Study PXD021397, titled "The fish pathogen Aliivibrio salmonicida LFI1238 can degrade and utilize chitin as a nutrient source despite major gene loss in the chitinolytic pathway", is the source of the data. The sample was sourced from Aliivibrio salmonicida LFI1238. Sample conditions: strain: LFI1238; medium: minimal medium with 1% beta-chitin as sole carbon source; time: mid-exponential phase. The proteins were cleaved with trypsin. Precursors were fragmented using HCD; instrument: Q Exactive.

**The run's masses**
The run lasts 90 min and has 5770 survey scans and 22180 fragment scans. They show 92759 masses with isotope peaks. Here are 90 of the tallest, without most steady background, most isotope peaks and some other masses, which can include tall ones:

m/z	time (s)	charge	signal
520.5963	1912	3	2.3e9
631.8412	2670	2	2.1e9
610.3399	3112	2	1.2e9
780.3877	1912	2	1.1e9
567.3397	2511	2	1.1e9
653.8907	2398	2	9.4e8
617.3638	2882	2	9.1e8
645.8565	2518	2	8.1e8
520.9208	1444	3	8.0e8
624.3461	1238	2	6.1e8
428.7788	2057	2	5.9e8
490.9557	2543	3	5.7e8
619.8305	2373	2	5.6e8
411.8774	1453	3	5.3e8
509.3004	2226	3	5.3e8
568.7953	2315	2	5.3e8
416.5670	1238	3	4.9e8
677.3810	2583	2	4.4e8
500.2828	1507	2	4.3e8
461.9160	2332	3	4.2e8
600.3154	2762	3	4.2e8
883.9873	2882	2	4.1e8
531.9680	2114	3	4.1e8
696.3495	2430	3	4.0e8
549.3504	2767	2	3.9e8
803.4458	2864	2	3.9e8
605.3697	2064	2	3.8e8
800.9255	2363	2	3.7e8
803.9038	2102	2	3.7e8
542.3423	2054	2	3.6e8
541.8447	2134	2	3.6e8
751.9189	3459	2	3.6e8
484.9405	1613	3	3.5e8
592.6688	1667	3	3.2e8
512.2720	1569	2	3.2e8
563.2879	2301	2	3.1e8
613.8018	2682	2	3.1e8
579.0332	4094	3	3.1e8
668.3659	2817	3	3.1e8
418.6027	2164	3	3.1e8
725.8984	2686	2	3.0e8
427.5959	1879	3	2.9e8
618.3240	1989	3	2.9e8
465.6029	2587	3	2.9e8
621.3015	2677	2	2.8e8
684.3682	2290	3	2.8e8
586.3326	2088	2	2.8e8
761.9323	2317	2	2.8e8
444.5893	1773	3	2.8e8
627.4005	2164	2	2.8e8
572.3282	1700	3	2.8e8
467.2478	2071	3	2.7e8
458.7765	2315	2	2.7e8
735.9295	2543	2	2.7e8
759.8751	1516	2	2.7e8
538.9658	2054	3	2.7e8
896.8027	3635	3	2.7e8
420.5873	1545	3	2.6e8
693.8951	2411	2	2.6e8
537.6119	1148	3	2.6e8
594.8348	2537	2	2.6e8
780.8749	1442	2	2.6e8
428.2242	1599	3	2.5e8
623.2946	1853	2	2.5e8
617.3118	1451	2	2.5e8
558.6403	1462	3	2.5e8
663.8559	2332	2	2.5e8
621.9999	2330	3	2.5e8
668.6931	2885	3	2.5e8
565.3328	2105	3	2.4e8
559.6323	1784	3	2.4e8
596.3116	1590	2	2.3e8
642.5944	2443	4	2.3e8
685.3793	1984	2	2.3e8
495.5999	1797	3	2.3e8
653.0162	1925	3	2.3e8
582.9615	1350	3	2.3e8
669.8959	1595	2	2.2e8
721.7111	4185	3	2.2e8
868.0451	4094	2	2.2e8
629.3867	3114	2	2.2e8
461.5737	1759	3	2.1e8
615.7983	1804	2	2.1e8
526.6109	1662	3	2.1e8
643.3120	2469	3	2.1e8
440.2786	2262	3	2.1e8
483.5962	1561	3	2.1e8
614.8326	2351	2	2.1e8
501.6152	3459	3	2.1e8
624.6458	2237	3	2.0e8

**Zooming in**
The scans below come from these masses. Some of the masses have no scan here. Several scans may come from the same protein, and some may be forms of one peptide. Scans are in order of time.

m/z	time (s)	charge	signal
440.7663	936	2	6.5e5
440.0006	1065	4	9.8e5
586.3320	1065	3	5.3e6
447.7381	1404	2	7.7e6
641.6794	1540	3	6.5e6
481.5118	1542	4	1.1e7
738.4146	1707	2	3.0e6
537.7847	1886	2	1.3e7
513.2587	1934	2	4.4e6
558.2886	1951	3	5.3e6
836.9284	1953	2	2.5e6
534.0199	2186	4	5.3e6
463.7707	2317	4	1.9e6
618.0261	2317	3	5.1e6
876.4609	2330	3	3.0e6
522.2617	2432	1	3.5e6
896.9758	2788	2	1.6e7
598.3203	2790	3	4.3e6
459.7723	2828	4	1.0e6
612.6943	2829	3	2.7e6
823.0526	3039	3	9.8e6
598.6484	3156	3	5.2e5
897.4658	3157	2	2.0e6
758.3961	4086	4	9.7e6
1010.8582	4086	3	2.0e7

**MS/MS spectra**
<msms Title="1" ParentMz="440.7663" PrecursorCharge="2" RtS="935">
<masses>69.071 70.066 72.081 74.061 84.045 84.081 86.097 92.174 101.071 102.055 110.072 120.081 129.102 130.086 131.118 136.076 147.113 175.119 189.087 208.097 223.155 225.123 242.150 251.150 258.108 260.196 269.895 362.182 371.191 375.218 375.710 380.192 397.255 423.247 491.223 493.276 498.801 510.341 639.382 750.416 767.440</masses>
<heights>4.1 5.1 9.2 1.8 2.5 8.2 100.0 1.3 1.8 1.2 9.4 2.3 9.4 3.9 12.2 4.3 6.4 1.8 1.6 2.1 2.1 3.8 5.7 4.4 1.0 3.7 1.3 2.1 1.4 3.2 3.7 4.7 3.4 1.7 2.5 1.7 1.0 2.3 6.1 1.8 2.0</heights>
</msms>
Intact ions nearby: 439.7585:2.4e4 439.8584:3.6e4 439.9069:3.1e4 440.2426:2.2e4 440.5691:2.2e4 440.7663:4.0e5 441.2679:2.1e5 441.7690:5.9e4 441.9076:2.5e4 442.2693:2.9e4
Explained peaks:
  84.05 Imm-E-H2O
  84.08 Imm-K-NH3
  86.10 Imm-L/I
  101.07 Imm-Q
  102.06 Imm-E
  110.07 Imm-H
  129.10 y1-H2O
  130.09 y1-NH3
  147.11 y1
  223.16 int. IH-CO
  225.12 b2-NH3
  242.15 b2
  251.15 int. IH
  258.11 int. QE
  260.20 y2
  362.18 int. EIH-H2O
  371.19 b3
  375.22 y6-H2O^2
  375.71 y6-NH3^2
  380.19 int. EIH
  397.26 y3
  493.28 int. EIHI
  510.34 y4
  639.38 y5
  750.42 y6-NH3
  767.44 y6
Top candidate: IQEIHIK
Estimated probability: 99%
Runners-up: none close

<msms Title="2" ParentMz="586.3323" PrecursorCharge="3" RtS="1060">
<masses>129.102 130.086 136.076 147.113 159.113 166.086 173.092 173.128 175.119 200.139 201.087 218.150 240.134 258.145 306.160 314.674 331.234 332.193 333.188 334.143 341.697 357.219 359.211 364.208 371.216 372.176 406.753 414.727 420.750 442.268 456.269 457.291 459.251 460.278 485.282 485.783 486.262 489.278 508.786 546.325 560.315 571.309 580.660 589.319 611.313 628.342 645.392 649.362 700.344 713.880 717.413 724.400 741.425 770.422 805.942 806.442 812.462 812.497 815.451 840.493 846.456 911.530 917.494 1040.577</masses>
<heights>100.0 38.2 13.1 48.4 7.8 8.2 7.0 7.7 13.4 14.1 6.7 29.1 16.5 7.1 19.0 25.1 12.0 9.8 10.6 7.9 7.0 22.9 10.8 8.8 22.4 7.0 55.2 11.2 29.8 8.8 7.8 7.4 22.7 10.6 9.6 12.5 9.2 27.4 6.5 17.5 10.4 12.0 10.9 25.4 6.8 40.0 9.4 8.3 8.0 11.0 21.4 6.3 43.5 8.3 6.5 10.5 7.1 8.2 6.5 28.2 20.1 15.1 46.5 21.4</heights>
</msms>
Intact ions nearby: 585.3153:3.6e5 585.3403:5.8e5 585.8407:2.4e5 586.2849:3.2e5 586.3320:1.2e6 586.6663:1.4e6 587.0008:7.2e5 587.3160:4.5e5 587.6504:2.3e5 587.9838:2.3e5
Explained peaks: no ion series assigned
Top candidate: unidentified

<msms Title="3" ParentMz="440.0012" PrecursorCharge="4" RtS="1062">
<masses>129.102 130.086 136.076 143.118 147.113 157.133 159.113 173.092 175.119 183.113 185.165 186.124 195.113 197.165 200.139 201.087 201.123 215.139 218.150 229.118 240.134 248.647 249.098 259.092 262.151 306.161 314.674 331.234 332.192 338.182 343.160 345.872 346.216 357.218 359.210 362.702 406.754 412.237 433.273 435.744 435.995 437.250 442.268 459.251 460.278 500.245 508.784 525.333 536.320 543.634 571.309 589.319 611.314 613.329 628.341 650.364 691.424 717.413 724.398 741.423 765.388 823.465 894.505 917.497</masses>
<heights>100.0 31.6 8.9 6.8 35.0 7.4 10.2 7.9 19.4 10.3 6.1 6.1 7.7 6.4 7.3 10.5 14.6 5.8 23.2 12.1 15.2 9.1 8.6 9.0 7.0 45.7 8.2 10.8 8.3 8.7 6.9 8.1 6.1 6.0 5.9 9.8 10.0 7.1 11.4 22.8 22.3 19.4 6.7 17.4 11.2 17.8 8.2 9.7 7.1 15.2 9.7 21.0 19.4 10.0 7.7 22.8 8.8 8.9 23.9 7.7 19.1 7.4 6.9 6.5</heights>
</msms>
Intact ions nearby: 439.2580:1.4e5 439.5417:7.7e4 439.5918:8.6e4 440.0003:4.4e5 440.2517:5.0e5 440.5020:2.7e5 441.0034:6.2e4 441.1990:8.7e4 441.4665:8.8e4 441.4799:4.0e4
Explained peaks:
  175.12 y1
  215.14 a2
  412.24 b8-NH3^2
  435.74 precursor-NH3^4
  436.00 precursor-NH3^4 13C
  459.25 y8^2
  823.47 b8-NH3
  894.51 b9-NH3
  917.50 y8
Top candidate: ELLALGKDAAAKSQWR
Estimated probability: 40%
Runners-up: none close

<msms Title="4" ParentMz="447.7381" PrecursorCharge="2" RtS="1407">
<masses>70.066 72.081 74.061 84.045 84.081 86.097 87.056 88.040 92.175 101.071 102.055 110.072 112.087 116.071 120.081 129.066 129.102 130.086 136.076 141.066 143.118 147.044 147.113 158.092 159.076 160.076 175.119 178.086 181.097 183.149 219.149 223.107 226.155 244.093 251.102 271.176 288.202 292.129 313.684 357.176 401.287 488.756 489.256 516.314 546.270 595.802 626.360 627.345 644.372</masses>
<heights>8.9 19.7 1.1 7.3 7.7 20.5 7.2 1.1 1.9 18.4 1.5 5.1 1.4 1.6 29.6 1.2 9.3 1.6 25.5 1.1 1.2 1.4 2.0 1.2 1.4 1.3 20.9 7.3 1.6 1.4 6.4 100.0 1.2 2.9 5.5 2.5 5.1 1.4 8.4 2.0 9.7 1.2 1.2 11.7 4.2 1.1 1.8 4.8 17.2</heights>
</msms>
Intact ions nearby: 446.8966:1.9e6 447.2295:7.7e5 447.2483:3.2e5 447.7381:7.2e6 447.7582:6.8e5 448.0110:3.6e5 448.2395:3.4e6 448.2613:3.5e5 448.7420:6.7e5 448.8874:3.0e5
Explained peaks:
  84.05 Imm-Q-NH3
  86.10 Imm-L/I
  88.04 Imm-D
  101.07 Imm-Q
  112.09 Imm-R-NH3
  136.08 Imm-Y
  158.09 y1-NH3
  175.12 y1
  223.11 a2
  244.09 int. QD
  251.10 b2
  271.18 y2-NH3
  288.20 y2
  292.13 int. YQ
  313.68 y5-H2O^2
  357.18 int. QDL
  401.29 y3
  516.31 y4
  626.36 y5-H2O
  627.35 y5-NH3
  644.37 y5
Top candidate: SYQDLIR
Estimated probability: 99%
Runners-up: none close

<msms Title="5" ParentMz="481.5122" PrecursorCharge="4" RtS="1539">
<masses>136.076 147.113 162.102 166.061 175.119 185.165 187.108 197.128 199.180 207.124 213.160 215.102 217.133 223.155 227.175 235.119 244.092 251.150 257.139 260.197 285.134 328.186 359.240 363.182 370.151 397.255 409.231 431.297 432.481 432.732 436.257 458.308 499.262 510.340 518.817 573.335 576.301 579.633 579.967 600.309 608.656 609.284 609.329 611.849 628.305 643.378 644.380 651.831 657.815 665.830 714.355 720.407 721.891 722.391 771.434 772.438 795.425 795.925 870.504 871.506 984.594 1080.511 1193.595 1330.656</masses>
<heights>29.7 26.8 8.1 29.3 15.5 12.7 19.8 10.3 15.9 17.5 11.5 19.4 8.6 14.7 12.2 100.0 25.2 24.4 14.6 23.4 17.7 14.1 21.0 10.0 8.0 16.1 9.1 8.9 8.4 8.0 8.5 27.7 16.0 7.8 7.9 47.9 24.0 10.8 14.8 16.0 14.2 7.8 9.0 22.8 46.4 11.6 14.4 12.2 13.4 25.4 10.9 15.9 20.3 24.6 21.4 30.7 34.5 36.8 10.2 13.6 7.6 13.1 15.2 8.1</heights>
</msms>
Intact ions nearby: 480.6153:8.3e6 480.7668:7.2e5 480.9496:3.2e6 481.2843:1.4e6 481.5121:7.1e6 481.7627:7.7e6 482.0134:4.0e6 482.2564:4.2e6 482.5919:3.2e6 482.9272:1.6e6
Relative to scan 1, the neutral mass is about 1042.50 Da heavier. The peaks in common include scan 1's y1, y2, y3 and y4.
Explained peaks:
  136.08 Imm-Y
  147.11 y1
  197.13 b2
  260.20 y2
  397.26 y3
  432.48 y14^4
  432.73 y14^4 13C
  510.34 y4
  518.82 y8^2
  576.30 y14^3
  608.66 y15^3
  611.85 y10^2
  721.89 y12^2
  722.39 y12^2 13C
  795.43 y13^2
  795.93 y13^2 13C
Top candidate: VPHFGYADRIQEIHIK
Estimated probability: 99%
Runners-up: none close
Likely also present: GADVLLVGAPDGVKK, 3+, precursor 480.28. Ions: b3 244.09, y4 431.30, y6 643.38, y8 771.43, y9 870.50

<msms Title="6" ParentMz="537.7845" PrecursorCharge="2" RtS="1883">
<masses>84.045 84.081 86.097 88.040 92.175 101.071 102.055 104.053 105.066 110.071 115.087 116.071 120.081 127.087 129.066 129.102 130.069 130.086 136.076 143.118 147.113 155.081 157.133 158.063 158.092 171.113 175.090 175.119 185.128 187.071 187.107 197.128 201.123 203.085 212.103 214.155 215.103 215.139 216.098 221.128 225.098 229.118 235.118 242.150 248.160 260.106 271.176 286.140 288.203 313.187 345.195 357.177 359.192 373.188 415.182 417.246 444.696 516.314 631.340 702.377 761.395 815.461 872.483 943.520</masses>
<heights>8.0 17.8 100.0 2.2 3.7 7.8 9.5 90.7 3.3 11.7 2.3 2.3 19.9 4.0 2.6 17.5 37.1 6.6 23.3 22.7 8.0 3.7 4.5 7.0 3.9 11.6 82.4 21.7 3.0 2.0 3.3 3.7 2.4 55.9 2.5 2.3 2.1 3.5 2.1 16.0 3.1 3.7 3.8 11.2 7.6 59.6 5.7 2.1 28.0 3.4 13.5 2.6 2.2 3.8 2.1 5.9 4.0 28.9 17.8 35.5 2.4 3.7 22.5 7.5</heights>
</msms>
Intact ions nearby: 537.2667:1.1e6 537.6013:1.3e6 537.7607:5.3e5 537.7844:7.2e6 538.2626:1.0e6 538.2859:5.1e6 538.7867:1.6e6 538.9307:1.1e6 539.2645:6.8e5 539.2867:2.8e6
Explained peaks:
  84.05 Imm-E-H2O
  86.10 Imm-L/I
  88.04 Imm-D
  101.07 int. AG-CO
  102.06 Imm-E
  104.05 Imm-M
  129.07 int. AG
  143.12 int. GL-CO
  157.13 int. LA-CO
  158.09 y1-NH3
  171.11 int. GL
  175.09 a2
  175.12 y1
  185.13 int. LA
  187.07 int. AD
  187.11 int. DV-CO
  201.12 int. VE-CO
  203.09 b2
  215.10 int. DV
  229.12 int. VE
  242.15 int. AGL
  260.11 b3
  271.18 y2-NH3
  286.14 int. ADV
  288.20 y2
  313.19 int. AGLA
  345.20 a4
  357.18 int. GLAD
  373.19 b4
  415.18 int. ADVE
  417.25 y3
  516.31 y4
  631.34 y5
  702.38 y6
  815.46 y7
  872.48 y8
  943.52 y9
Top candidate: MAGLADVEIR
Estimated probability: 99%
Runners-up: none close

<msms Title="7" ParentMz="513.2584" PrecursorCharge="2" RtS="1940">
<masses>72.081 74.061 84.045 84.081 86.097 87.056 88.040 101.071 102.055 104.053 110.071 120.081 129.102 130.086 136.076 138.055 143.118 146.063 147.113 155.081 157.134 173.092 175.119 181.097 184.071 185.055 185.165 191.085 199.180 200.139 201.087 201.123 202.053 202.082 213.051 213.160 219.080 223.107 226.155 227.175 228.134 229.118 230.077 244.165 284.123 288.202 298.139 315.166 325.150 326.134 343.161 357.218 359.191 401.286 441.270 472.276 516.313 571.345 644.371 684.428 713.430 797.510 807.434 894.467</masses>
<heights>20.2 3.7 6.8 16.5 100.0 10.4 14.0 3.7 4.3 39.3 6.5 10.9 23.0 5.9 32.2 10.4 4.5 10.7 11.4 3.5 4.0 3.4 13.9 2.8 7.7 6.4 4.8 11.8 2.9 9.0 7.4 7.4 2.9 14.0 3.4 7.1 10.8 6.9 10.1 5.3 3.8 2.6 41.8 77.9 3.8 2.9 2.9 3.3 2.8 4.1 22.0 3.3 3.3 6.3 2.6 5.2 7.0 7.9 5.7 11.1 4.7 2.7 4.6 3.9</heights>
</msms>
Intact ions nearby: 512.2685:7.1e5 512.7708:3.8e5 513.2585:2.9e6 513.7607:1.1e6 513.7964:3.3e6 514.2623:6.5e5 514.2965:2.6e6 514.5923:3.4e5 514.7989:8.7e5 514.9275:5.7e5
Against scan 4, this peptide measures about 131.04 Da heavier. The peaks in common include that scan's y1, y2, y3, y4 and y5.
Explained peaks:
  84.05 Imm-Q-NH3
  86.10 Imm-L/I
  88.04 Imm-D
  101.07 Imm-Q
  104.05 Imm-M
  136.08 Imm-Y
  175.12 y1
  191.09 a2
  219.08 b2
  288.20 y2
  401.29 y3
  516.31 y4
  644.37 y5
  807.43 y6
  894.47 y7
Top candidate: MSYQDLIR
Estimated probability: 99%
Runners-up: none close
Likely also present: NDILVLDPK, 2+, precursor 513.80. Ions: y1 147.11, b2 230.08, y2 244.17, b3 343.16, y3 359.19, y4 472.28, y5 571.35, y6 684.43, y7 797.51

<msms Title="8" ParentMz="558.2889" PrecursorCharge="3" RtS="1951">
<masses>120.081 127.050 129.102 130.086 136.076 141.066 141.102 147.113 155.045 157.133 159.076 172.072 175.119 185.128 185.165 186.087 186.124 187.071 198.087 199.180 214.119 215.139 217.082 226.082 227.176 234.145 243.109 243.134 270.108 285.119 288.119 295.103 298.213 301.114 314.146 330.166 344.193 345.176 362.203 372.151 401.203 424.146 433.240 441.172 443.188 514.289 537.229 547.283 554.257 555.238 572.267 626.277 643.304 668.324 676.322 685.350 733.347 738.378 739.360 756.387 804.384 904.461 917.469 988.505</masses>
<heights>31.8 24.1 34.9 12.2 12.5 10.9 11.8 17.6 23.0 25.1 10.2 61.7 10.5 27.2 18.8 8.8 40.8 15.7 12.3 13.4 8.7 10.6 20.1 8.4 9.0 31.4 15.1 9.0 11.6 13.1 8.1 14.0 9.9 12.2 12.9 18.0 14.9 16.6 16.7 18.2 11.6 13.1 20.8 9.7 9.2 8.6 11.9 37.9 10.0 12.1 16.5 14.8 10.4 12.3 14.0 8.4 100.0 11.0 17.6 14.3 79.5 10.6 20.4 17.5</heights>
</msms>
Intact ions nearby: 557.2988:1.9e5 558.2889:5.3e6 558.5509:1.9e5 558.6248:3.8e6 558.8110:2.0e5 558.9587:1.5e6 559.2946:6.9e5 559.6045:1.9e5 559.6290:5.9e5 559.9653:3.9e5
Explained peaks:
  129.10 y1-H2O
  130.09 y1-NH3
  141.07 int. AS-H2O
  147.11 y1
  155.05 b2-NH3
  157.13 int. IA-CO
  159.08 int. AS
  172.07 b2
  185.13 int. IA
  186.09 int. NA
  187.07 int. GE
  199.18 int. II-CO
  215.14 int. EI-CO
  217.08 int. SE
  226.08 b3-NH3
  227.18 int. II
  234.15 y2
  243.11 b3
  243.13 int. EI
  270.11 int. ASE-H2O
  288.12 int. ASE
  298.21 int. IIA
  301.11 int. GEN
  314.15 int. NAQ
  330.17 int. SEI
  344.19 y3-H2O
  345.18 y3-NH3
  362.20 y3
  372.15 int. AGEN
  401.20 int. ASEI
  433.24 y4
  441.17 b5-H2O
  443.19 int. ENAQ
  547.28 y5
  554.26 b6-H2O
  555.24 b6-NH3
  572.27 b6
  668.32 b7-NH3
  676.32 y6
  685.35 b7
  733.35 y7
  738.38 b8-H2O
  739.36 b8-NH3
  756.39 b8
  804.38 y8
  917.47 y9
  988.51 y10
Top candidate: GNASEIIALAGENAQSK
Estimated probability: 99%
Runners-up: none close

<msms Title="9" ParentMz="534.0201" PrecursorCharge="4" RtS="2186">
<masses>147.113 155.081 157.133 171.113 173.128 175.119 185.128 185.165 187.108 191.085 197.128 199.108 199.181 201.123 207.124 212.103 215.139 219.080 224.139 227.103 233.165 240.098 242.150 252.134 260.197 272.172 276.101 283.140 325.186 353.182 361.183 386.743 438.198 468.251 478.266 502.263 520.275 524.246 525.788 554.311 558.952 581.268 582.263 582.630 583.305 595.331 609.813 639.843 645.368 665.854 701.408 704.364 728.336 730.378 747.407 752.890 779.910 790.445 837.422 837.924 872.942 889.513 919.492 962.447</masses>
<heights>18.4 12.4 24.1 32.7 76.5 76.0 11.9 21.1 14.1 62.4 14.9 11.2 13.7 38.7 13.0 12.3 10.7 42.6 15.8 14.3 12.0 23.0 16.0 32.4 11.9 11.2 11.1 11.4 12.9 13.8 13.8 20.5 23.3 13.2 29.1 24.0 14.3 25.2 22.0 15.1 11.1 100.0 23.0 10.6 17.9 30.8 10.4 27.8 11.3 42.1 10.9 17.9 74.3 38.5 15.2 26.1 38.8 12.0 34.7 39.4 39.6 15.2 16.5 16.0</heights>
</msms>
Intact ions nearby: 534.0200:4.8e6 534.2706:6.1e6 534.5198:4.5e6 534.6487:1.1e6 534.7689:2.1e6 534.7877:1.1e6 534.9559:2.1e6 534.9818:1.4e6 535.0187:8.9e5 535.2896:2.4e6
Explained peaks:
  155.08 b2-CH4SO
  157.13 int. LA-CO
  171.11 int. GL
  175.12 y1
  185.13 int. LA
  191.09 a2
  197.13 int. VP
  212.10 b3-CH4SO
  219.08 b2
  242.15 int. AGL
  276.10 b3
  325.19 b4-CH4SO
  361.18 y3
  520.28 y13^3
  524.25 y4
  581.27 y5
  665.85 y11^2
  728.34 y6
  730.38 y12^2
  779.91 y13^2
  837.42 y14^2
  837.92 y14^2 13C
  872.94 y15^2
  962.45 y8
Top candidate: M[Oxidation]AGLADVEIRVPHFGYADR
Estimated probability: 99%
Runners-up: none close

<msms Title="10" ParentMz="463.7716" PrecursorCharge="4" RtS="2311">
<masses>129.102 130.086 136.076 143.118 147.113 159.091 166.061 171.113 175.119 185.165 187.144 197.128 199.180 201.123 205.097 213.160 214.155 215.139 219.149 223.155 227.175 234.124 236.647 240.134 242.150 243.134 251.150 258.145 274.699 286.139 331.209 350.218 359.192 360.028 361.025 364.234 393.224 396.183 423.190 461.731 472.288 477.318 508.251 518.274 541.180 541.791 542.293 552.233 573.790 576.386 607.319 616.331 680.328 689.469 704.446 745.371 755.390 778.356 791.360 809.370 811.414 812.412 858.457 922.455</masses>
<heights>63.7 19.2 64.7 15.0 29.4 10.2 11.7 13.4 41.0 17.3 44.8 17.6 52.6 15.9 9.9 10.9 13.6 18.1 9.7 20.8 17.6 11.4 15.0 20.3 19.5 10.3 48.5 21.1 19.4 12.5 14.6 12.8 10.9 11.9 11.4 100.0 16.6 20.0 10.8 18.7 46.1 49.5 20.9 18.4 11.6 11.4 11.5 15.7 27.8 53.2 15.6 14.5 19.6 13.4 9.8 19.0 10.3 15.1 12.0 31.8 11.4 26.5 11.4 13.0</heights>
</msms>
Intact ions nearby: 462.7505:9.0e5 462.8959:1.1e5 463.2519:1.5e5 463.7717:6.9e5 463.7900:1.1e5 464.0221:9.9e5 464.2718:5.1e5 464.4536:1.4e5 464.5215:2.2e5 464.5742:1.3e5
Explained peaks:
  129.10 y1-H2O
  130.09 y1-NH3
  147.11 y1
  199.18 a2
  227.18 b2
  258.15 y2-H2O
  350.22 int. HIV
  359.19 y3-CH4SO
  364.23 b3
  396.18 y6-H2O^2
  423.19 y3
  461.73 y7^2
  477.32 b4
  518.27 y8^2
  552.23 y4
  573.79 y9-NH3^2
  576.39 b5
  616.33 y5-CH4SO
  680.33 y5
  689.47 b6
  745.37 y6-CH4SO
  791.36 y6-H2O
  809.37 y6
  858.46 y7-CH4SO
  922.46 y7
Top candidate: IIHIVIQLIEKEM[Oxidation]EK
Estimated probability: 99%
Runners-up: none close
Likely also present: LGFVDFAR, 2+, precursor 462.75. Ions: b2 171.11, y1 175.12, y3 393.22, y4 508.25, y5 607.32, y7 811.41

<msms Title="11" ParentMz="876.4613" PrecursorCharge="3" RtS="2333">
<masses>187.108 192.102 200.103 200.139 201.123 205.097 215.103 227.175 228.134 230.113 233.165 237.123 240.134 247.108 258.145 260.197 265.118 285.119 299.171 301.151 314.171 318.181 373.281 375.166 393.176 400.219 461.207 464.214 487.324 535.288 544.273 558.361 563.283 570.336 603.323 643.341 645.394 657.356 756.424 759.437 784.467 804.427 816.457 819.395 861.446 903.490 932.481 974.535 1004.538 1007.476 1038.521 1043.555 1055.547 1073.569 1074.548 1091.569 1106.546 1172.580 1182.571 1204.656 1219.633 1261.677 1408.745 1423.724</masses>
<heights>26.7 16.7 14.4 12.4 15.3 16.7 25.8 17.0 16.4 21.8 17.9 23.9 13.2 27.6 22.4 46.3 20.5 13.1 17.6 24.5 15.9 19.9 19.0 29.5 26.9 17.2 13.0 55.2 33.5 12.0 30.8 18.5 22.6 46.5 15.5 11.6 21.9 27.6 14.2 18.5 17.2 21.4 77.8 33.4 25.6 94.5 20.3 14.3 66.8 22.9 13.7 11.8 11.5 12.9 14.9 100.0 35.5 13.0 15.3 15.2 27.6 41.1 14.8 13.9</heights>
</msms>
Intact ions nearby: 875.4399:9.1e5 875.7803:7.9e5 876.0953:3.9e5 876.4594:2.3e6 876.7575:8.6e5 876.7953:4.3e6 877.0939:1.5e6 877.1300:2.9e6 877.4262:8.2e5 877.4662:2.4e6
Explained peaks:
  187.11 int. DV-CO
  200.10 int. QA
  200.14 int. NI-CO
  201.12 int. LS
  205.10 int. FG
  215.10 int. DV
  227.18 int. IL
  228.13 int. NI
  230.11 int. TQ
  237.12 a2
  240.13 int. GLS-H2O
  247.11 b2-H2O
  258.15 int. GLS
  260.20 y2
  265.12 b2
  299.17 int. QAV
  301.15 int. TQA
  318.18 int. LFG
  373.28 y3
  375.17 b3-H2O
  393.18 b3
  400.22 y8-NH3^2
  464.21 b4
  487.32 y4
  535.29 a5
  558.36 y5
  563.28 b5
  645.39 y6
  759.44 y7
  816.46 y8
  903.49 y9
  1004.54 y10
  1007.48 b10
  1074.55 y11-NH3
  1091.57 y11
  1106.55 b11
  1204.66 y12
  1219.63 b12
  1261.68 y13
  1408.75 y14
  1423.72 b14
Top candidate: YTQAVGSKGDVLFGLSTSGNSANILK
Estimated probability: 99%
Runners-up: none close

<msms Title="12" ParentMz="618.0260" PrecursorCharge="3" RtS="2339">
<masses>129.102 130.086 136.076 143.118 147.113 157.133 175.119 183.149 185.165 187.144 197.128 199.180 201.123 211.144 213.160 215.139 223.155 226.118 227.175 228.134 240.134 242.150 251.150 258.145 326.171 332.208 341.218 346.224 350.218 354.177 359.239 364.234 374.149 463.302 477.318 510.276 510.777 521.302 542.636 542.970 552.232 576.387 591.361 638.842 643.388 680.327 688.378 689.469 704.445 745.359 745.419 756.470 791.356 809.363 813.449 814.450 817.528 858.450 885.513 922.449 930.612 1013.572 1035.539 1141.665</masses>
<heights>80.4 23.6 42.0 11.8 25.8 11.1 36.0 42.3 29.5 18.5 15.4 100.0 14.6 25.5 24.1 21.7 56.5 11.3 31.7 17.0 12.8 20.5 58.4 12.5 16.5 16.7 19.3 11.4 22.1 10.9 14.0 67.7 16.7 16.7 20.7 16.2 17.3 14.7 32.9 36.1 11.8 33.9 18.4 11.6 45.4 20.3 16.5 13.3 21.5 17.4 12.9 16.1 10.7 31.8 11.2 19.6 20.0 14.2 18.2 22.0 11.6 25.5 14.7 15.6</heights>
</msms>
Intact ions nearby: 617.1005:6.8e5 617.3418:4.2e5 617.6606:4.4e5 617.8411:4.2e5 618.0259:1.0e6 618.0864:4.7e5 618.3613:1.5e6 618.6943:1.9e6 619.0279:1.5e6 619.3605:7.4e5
The same neutral mass as scan 10, at another charge and at about the same time. Recurring here: scan 10's b4, b5, b6, y1, y4, y5, y6 and y7.
Explained peaks:
  129.10 y1-H2O
  130.09 y1-NH3
  147.11 y1
  199.18 a2
  227.18 b2
  258.15 y2-H2O
  341.22 int. VIQ
  346.22 b3-H2O
  350.22 int. HIV
  364.23 b3
  463.30 int. IHIV
  477.32 b4
  542.64 y13^3
  542.97 y13^3 13C
  552.23 y4
  576.39 b5
  638.84 y10^2
  680.33 y5
  688.38 y11^2
  689.47 b6
  791.36 y6-H2O
  809.36 y6
  813.45 y13^2
  817.53 b7
  858.45 y7-CH4SO
  922.45 y7
  930.61 b8
  1035.54 y8
Top candidate: IIHIVIQLIEKEM[Oxidation]EK
Estimated probability: 99%
Runners-up: none close

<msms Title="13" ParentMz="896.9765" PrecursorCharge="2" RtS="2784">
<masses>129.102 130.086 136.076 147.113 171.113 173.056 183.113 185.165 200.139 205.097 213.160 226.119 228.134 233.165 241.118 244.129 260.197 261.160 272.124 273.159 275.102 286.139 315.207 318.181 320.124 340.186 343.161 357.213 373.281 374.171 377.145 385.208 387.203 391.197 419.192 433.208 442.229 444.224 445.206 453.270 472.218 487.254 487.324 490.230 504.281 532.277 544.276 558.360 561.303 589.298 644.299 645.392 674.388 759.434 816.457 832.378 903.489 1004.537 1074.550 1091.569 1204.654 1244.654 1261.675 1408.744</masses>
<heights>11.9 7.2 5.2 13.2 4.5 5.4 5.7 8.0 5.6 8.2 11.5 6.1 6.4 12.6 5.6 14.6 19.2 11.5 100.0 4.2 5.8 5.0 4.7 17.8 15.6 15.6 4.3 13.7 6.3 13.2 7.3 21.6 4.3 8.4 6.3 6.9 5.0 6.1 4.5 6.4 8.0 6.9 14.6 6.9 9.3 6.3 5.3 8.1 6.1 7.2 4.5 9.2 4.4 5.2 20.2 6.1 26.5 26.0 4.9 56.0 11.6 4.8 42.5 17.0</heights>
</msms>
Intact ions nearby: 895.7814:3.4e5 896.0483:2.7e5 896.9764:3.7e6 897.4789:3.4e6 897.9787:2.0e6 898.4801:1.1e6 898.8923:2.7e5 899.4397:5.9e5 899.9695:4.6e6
Compared with scan 11, the neutral mass is about 834.42 Da lighter. The peaks in common include scan 11's y7, y8, y9, y10, y11, y12, y13 and y14. Moved by the same mass: that scan's b10 to 173.06 (b2 here), b11 to 272.12 (b3 here), b12 to 385.21 (b4 here), b14 to 589.30 (b6 here).
Explained peaks:
  129.10 y1-H2O
  130.09 y1-NH3
  147.11 y1
  171.11 int. GL
  173.06 b2
  185.17 int. VL-CO
  200.14 int. NI-CO
  205.10 int. FG
  213.16 int. VL
  228.13 int. NI
  233.17 int. LF-CO
  244.13 a3
  260.20 y2
  261.16 int. LF
  272.12 b3
  318.18 int. LFG
  357.21 a4
  373.28 y3
  385.21 b4
  487.32 y4
  504.28 a5
  532.28 b5
  558.36 y5
  561.30 a6
  589.30 b6
  645.39 y6
  759.43 y7
  816.46 y8
  903.49 y9
  1004.54 y10
  1074.55 y11-NH3
  1091.57 y11
  1204.65 y12
  1244.65 y13-NH3
  1261.68 y13
  1408.74 y14
Top candidate: GDVLFGLSTSGNSANILK
Estimated probability: 99%
Runners-up: none close

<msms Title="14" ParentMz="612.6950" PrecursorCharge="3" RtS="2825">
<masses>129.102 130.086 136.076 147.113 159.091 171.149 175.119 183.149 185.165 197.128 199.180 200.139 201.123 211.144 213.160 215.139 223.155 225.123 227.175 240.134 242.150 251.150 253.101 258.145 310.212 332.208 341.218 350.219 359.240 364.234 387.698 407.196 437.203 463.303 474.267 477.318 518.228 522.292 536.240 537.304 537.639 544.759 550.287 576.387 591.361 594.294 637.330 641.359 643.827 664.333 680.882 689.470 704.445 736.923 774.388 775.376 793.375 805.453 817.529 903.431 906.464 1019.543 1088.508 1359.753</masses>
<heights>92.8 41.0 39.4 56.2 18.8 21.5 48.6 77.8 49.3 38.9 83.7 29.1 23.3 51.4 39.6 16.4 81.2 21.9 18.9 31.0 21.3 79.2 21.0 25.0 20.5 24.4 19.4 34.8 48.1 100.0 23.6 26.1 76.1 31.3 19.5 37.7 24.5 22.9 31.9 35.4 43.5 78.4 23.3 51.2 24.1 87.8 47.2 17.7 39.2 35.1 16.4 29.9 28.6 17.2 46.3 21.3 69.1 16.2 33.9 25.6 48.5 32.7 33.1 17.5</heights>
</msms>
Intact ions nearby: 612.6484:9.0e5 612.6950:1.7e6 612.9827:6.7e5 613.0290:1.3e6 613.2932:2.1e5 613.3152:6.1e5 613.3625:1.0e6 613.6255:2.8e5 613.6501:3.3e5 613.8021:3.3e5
Relative to scan 12, the neutral mass is about 15.99 Da lighter. Recurring here: scan 12's b2, b3, b4, b5, b6, b7 and y1. Moved by the same mass: scan 12's y4 to 536.24, y5 to 664.33, y6 to 793.38, y7 to 906.46, y8 to 1019.54.
Explained peaks:
  129.10 y1-H2O
  130.09 y1-NH3
  147.11 y1
  199.18 a2
  227.18 b2
  258.15 y2-H2O
  341.22 int. VIQ
  350.22 int. HIV
  364.23 b3
  407.20 y3
  463.30 int. IHIV
  477.32 b4
  518.23 y4-H2O
  536.24 y4
  537.30 y13^3
  537.64 y13^3 13C
  576.39 b5
  664.33 y5
  689.47 b6
  736.92 y12^2
  793.38 y6
  805.45 y13^2
  817.53 b7
  906.46 y7
  1019.54 y8
  1359.75 y11
Top candidate: IIHIVIQLIEKEMEK
Estimated probability: 99%
Runners-up: none close

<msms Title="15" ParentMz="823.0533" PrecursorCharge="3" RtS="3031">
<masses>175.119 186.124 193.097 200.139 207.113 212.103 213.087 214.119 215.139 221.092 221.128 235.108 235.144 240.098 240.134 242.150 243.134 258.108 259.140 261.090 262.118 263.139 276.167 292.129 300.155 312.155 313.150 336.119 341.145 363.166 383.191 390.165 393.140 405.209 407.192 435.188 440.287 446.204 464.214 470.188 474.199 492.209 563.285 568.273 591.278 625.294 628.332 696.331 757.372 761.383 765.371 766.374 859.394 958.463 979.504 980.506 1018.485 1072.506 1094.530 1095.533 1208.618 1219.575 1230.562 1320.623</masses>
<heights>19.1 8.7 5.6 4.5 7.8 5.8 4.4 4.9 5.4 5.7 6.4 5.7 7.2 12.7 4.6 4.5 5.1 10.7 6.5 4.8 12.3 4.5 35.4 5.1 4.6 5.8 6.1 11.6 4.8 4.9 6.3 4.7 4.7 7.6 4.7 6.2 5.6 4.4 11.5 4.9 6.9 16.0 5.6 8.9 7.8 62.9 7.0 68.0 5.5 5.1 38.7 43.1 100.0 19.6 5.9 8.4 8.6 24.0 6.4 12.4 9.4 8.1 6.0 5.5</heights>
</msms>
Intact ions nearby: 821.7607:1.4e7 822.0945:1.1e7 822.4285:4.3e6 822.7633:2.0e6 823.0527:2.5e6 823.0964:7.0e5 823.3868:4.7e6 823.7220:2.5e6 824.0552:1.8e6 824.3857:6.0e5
Explained peaks: no ion series assigned
Top candidate: not identified

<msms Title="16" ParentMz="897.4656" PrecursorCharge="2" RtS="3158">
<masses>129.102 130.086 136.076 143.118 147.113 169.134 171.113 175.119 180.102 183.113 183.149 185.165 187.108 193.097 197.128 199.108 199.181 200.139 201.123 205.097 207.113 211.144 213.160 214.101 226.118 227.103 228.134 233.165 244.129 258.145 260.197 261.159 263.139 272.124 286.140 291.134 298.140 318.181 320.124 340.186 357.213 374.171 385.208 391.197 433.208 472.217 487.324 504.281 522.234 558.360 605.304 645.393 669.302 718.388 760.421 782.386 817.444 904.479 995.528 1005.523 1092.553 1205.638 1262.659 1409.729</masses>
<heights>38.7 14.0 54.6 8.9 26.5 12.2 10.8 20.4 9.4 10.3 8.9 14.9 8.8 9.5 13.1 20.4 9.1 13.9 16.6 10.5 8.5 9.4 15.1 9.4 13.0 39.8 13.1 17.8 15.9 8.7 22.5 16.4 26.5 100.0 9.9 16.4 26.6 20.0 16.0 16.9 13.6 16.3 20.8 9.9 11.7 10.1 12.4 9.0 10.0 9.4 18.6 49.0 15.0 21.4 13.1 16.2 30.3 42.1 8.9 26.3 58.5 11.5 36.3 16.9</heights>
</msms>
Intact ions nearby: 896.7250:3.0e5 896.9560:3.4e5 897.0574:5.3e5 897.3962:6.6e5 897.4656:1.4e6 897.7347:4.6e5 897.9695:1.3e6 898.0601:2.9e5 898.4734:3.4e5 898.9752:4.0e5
Compared with scan 13, the neutral mass is about 0.98 Da heavier. Shared peaks include scan 13's b3, b4, y1, y2, y4, y5 and y6. Shifted by that mass: that scan's y7 to 760.42, y8 to 817.44, y9 to 904.48, y10 to 1005.52, y11 to 1092.55.
Explained peaks:
  129.10 y1-H2O
  130.09 y1-NH3
  143.12 int. GL-CO
  147.11 y1
  171.11 int. GL
  183.11 int. LS-H2O
  185.17 int. VL-CO
  200.14 int. NI-CO
  201.12 int. LS
  205.10 int. FG
  213.16 int. VL
  228.13 int. NI
  233.17 int. LF-CO
  244.13 a3
  258.15 int. GLS
  260.20 y2
  261.16 int. LF
  272.12 b3
  318.18 int. LFG
  357.21 a4
  385.21 b4
  487.32 y4
  558.36 y5
  645.39 y6
  760.42 y7
  817.44 y8
  904.48 y9
  1005.52 y10
  1092.55 y11
  1205.64 y12
  1262.66 y13
  1409.73 y14
Top candidate: GDVLFGLSTSGN[Deamidated]SANILK
Estimated probability: 99%
Runners-up: none close

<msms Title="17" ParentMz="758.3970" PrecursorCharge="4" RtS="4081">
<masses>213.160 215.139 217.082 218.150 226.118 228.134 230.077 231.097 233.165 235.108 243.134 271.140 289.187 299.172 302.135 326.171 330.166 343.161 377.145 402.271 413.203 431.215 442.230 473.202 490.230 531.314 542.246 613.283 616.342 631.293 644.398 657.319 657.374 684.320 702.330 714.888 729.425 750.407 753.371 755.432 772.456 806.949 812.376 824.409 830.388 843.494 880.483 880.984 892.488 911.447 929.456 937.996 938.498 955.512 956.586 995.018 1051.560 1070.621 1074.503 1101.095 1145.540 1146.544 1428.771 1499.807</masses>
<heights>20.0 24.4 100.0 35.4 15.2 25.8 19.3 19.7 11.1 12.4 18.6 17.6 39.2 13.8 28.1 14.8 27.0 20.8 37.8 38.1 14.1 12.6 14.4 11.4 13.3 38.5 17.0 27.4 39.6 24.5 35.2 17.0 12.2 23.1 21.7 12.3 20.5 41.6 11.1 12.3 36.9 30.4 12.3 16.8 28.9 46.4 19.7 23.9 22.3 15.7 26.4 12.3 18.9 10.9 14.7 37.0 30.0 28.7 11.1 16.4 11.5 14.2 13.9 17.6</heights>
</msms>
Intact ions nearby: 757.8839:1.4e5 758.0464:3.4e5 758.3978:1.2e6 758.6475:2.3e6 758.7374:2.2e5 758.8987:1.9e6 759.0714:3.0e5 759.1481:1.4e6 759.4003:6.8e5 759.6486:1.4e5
Explained peaks:
  215.14 int. LT
  217.08 b2
  218.15 y2
  228.13 int. QV
  230.08 int. ND
  231.10 int. TE
  243.13 int. EL
  271.14 int. AAQ
  289.19 y3
  299.17 int. AQV
  302.14 int. TEA
  330.17 b3
  343.16 int. LND
  377.15 int. NDF
  402.27 y4
  413.20 b4-H2O
  431.22 b4
  442.23 int. VLND
  473.20 int. DDKN
  490.23 int. LNDF
  531.31 y5
  542.25 b5-H2O
  613.28 b6-H2O
  631.29 b6
  644.40 y6
  657.37 y12^2
  684.32 b7-H2O
  702.33 b7
  714.89 y13^2
  750.41 y14^2
  755.43 y7-NH3
  772.46 y7
  806.95 y15^2
  812.38 b8-H2O
  830.39 b8
  843.49 y8
  880.48 y16^2
  880.98 y16^2 13C
  911.45 b9-H2O
  929.46 b9
  938.00 y17^2
  938.50 y17^2 13C
  956.59 y9
  995.02 y18^2
  1051.56 y19^2
  1070.62 y10
  1101.10 y20^2
  1428.77 y13
  1499.81 y14
Top candidate: SELTEAAQVLNDFLADDKNLAQIELAAK
Estimated probability: 99%
Runners-up: none close
Likely also present: VLVEEASNIANELYLGAVVDR, 3+, precursor 758.74. Ions: b2 213.16, y6 616.34, y7 729.43, y8 892.49, b9 955.51

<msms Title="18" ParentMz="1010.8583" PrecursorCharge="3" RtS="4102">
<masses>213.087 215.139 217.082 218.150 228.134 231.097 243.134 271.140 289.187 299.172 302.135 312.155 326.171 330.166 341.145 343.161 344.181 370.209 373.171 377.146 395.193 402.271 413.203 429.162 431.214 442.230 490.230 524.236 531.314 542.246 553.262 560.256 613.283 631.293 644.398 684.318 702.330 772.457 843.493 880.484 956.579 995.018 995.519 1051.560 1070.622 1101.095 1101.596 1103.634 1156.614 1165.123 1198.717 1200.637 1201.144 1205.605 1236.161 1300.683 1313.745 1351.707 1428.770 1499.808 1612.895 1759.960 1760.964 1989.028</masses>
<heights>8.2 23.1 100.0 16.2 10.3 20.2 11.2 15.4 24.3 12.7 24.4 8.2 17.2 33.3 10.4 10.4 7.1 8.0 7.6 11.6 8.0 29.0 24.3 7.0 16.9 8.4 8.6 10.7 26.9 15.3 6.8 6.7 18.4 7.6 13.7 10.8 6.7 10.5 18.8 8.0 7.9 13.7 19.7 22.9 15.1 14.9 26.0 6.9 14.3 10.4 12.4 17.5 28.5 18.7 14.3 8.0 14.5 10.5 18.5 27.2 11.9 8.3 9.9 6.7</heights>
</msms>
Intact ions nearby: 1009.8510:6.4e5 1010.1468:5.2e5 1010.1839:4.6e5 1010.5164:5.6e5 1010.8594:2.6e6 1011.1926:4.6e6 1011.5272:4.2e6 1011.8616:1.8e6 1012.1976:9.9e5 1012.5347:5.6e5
Same neutral mass as scan 17, at another charge and at about the same time. Recurring here: that scan's y9, y10, y13, y14, y16^2, y18^2, y19^2 and y20^2.
Explained peaks:
  213.09 int. TE-H2O
  215.14 int. LT
  217.08 b2
  218.15 y2
  228.13 int. QV
  231.10 int. TE
  243.13 int. EL
  271.14 int. AAQ
  289.19 y3
  299.17 int. AQV
  302.14 int. TEA
  312.16 b3-H2O
  326.17 int. ELT-H2O
  330.17 b3
  343.16 int. LND
  344.18 int. ELT
  370.21 int. AAQV
  373.17 int. TEAA
  377.15 int. NDF
  402.27 y4
  413.20 b4-H2O
  431.21 b4
  442.23 int. VLND
  490.23 int. LNDF
  531.31 y5
  542.25 b5-H2O
  560.26 b5
  613.28 b6-H2O
  631.29 b6
  644.40 y6
  684.32 b7-H2O
  702.33 b7
  772.46 y7
  843.49 y8
  880.48 y16^2
  956.58 y9
  995.02 y18^2
  995.52 y18^2 13C
  1051.56 y19^2
  1070.62 y10
  1101.10 y20^2
  1101.60 y20^2 13C
  1156.61 y21-NH3^2
  1165.12 y21^2
  1198.72 y11
  1200.64 y22^2
  1201.14 y22^2 13C
  1236.16 y23^2
  1300.68 y24^2
  1313.75 y12
  1428.77 y13
  1499.81 y14
  1612.90 y15
  1759.96 y16
  1760.96 y16 13C
  1989.03 y18
Top candidate: SELTEAAQVLNDFLADDKNLAQIELAAK
Estimated probability: 99%
Runners-up: none close

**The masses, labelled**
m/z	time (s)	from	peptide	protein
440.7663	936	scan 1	IQEIHIK	gmhA
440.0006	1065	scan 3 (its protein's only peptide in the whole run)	ELLALGKDAAAKSQWR (only a guess)	Soluble lytic murein transglycosylase (B6ELW4), if the peptide is right (rests on one peptide)
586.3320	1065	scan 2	unknown	-
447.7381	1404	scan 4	SYQDLIR	gmhA
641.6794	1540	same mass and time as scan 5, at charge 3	VPHFGYADRIQEIHIK	gmhA
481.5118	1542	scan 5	VPHFGYADRIQEIHIK	gmhA
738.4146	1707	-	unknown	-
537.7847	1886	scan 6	MAGLADVEIR	gmhA
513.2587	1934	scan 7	MSYQDLIR	gmhA
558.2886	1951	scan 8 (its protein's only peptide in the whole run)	GNASEIIALAGENAQSK	thiM (rests on one peptide)
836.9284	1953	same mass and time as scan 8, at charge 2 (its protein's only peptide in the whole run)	GNASEIIALAGENAQSK	thiM (rests on one peptide)
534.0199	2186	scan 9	M[Oxidation]AGLADVEIRVPHFGYADR	gmhA
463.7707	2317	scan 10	IIHIVIQLIEKEM[Oxidation]EK	gmhA
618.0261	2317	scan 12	IIHIVIQLIEKEM[Oxidation]EK	gmhA
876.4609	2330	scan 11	YTQAVGSKGDVLFGLSTSGNSANILK	gmhA
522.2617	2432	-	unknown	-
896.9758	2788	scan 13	GDVLFGLSTSGNSANILK	gmhA
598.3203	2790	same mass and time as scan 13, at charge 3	GDVLFGLSTSGNSANILK	gmhA
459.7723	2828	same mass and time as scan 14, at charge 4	IIHIVIQLIEKEMEK	gmhA
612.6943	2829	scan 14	IIHIVIQLIEKEMEK	gmhA
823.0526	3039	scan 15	unknown	-
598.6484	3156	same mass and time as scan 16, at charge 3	GDVLFGLSTSGN[Deamidated]SANILK	gmhA
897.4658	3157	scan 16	GDVLFGLSTSGN[Deamidated]SANILK	gmhA
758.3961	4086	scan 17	SELTEAAQVLNDFLADDKNLAQIELAAK	gmhA
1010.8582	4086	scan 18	SELTEAAQVLNDFLADDKNLAQIELAAK	gmhA

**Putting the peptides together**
- Scans 1, 4, 5, 6, 7, 9, 10, 11, 12, 13, 14, 16, 17 and 18: 10 peptides of Phosphoheptose isomerase (gmhA, B6EJU6). These scans cover residues 1-36, 105-130 and 153-193 of its 193 residues.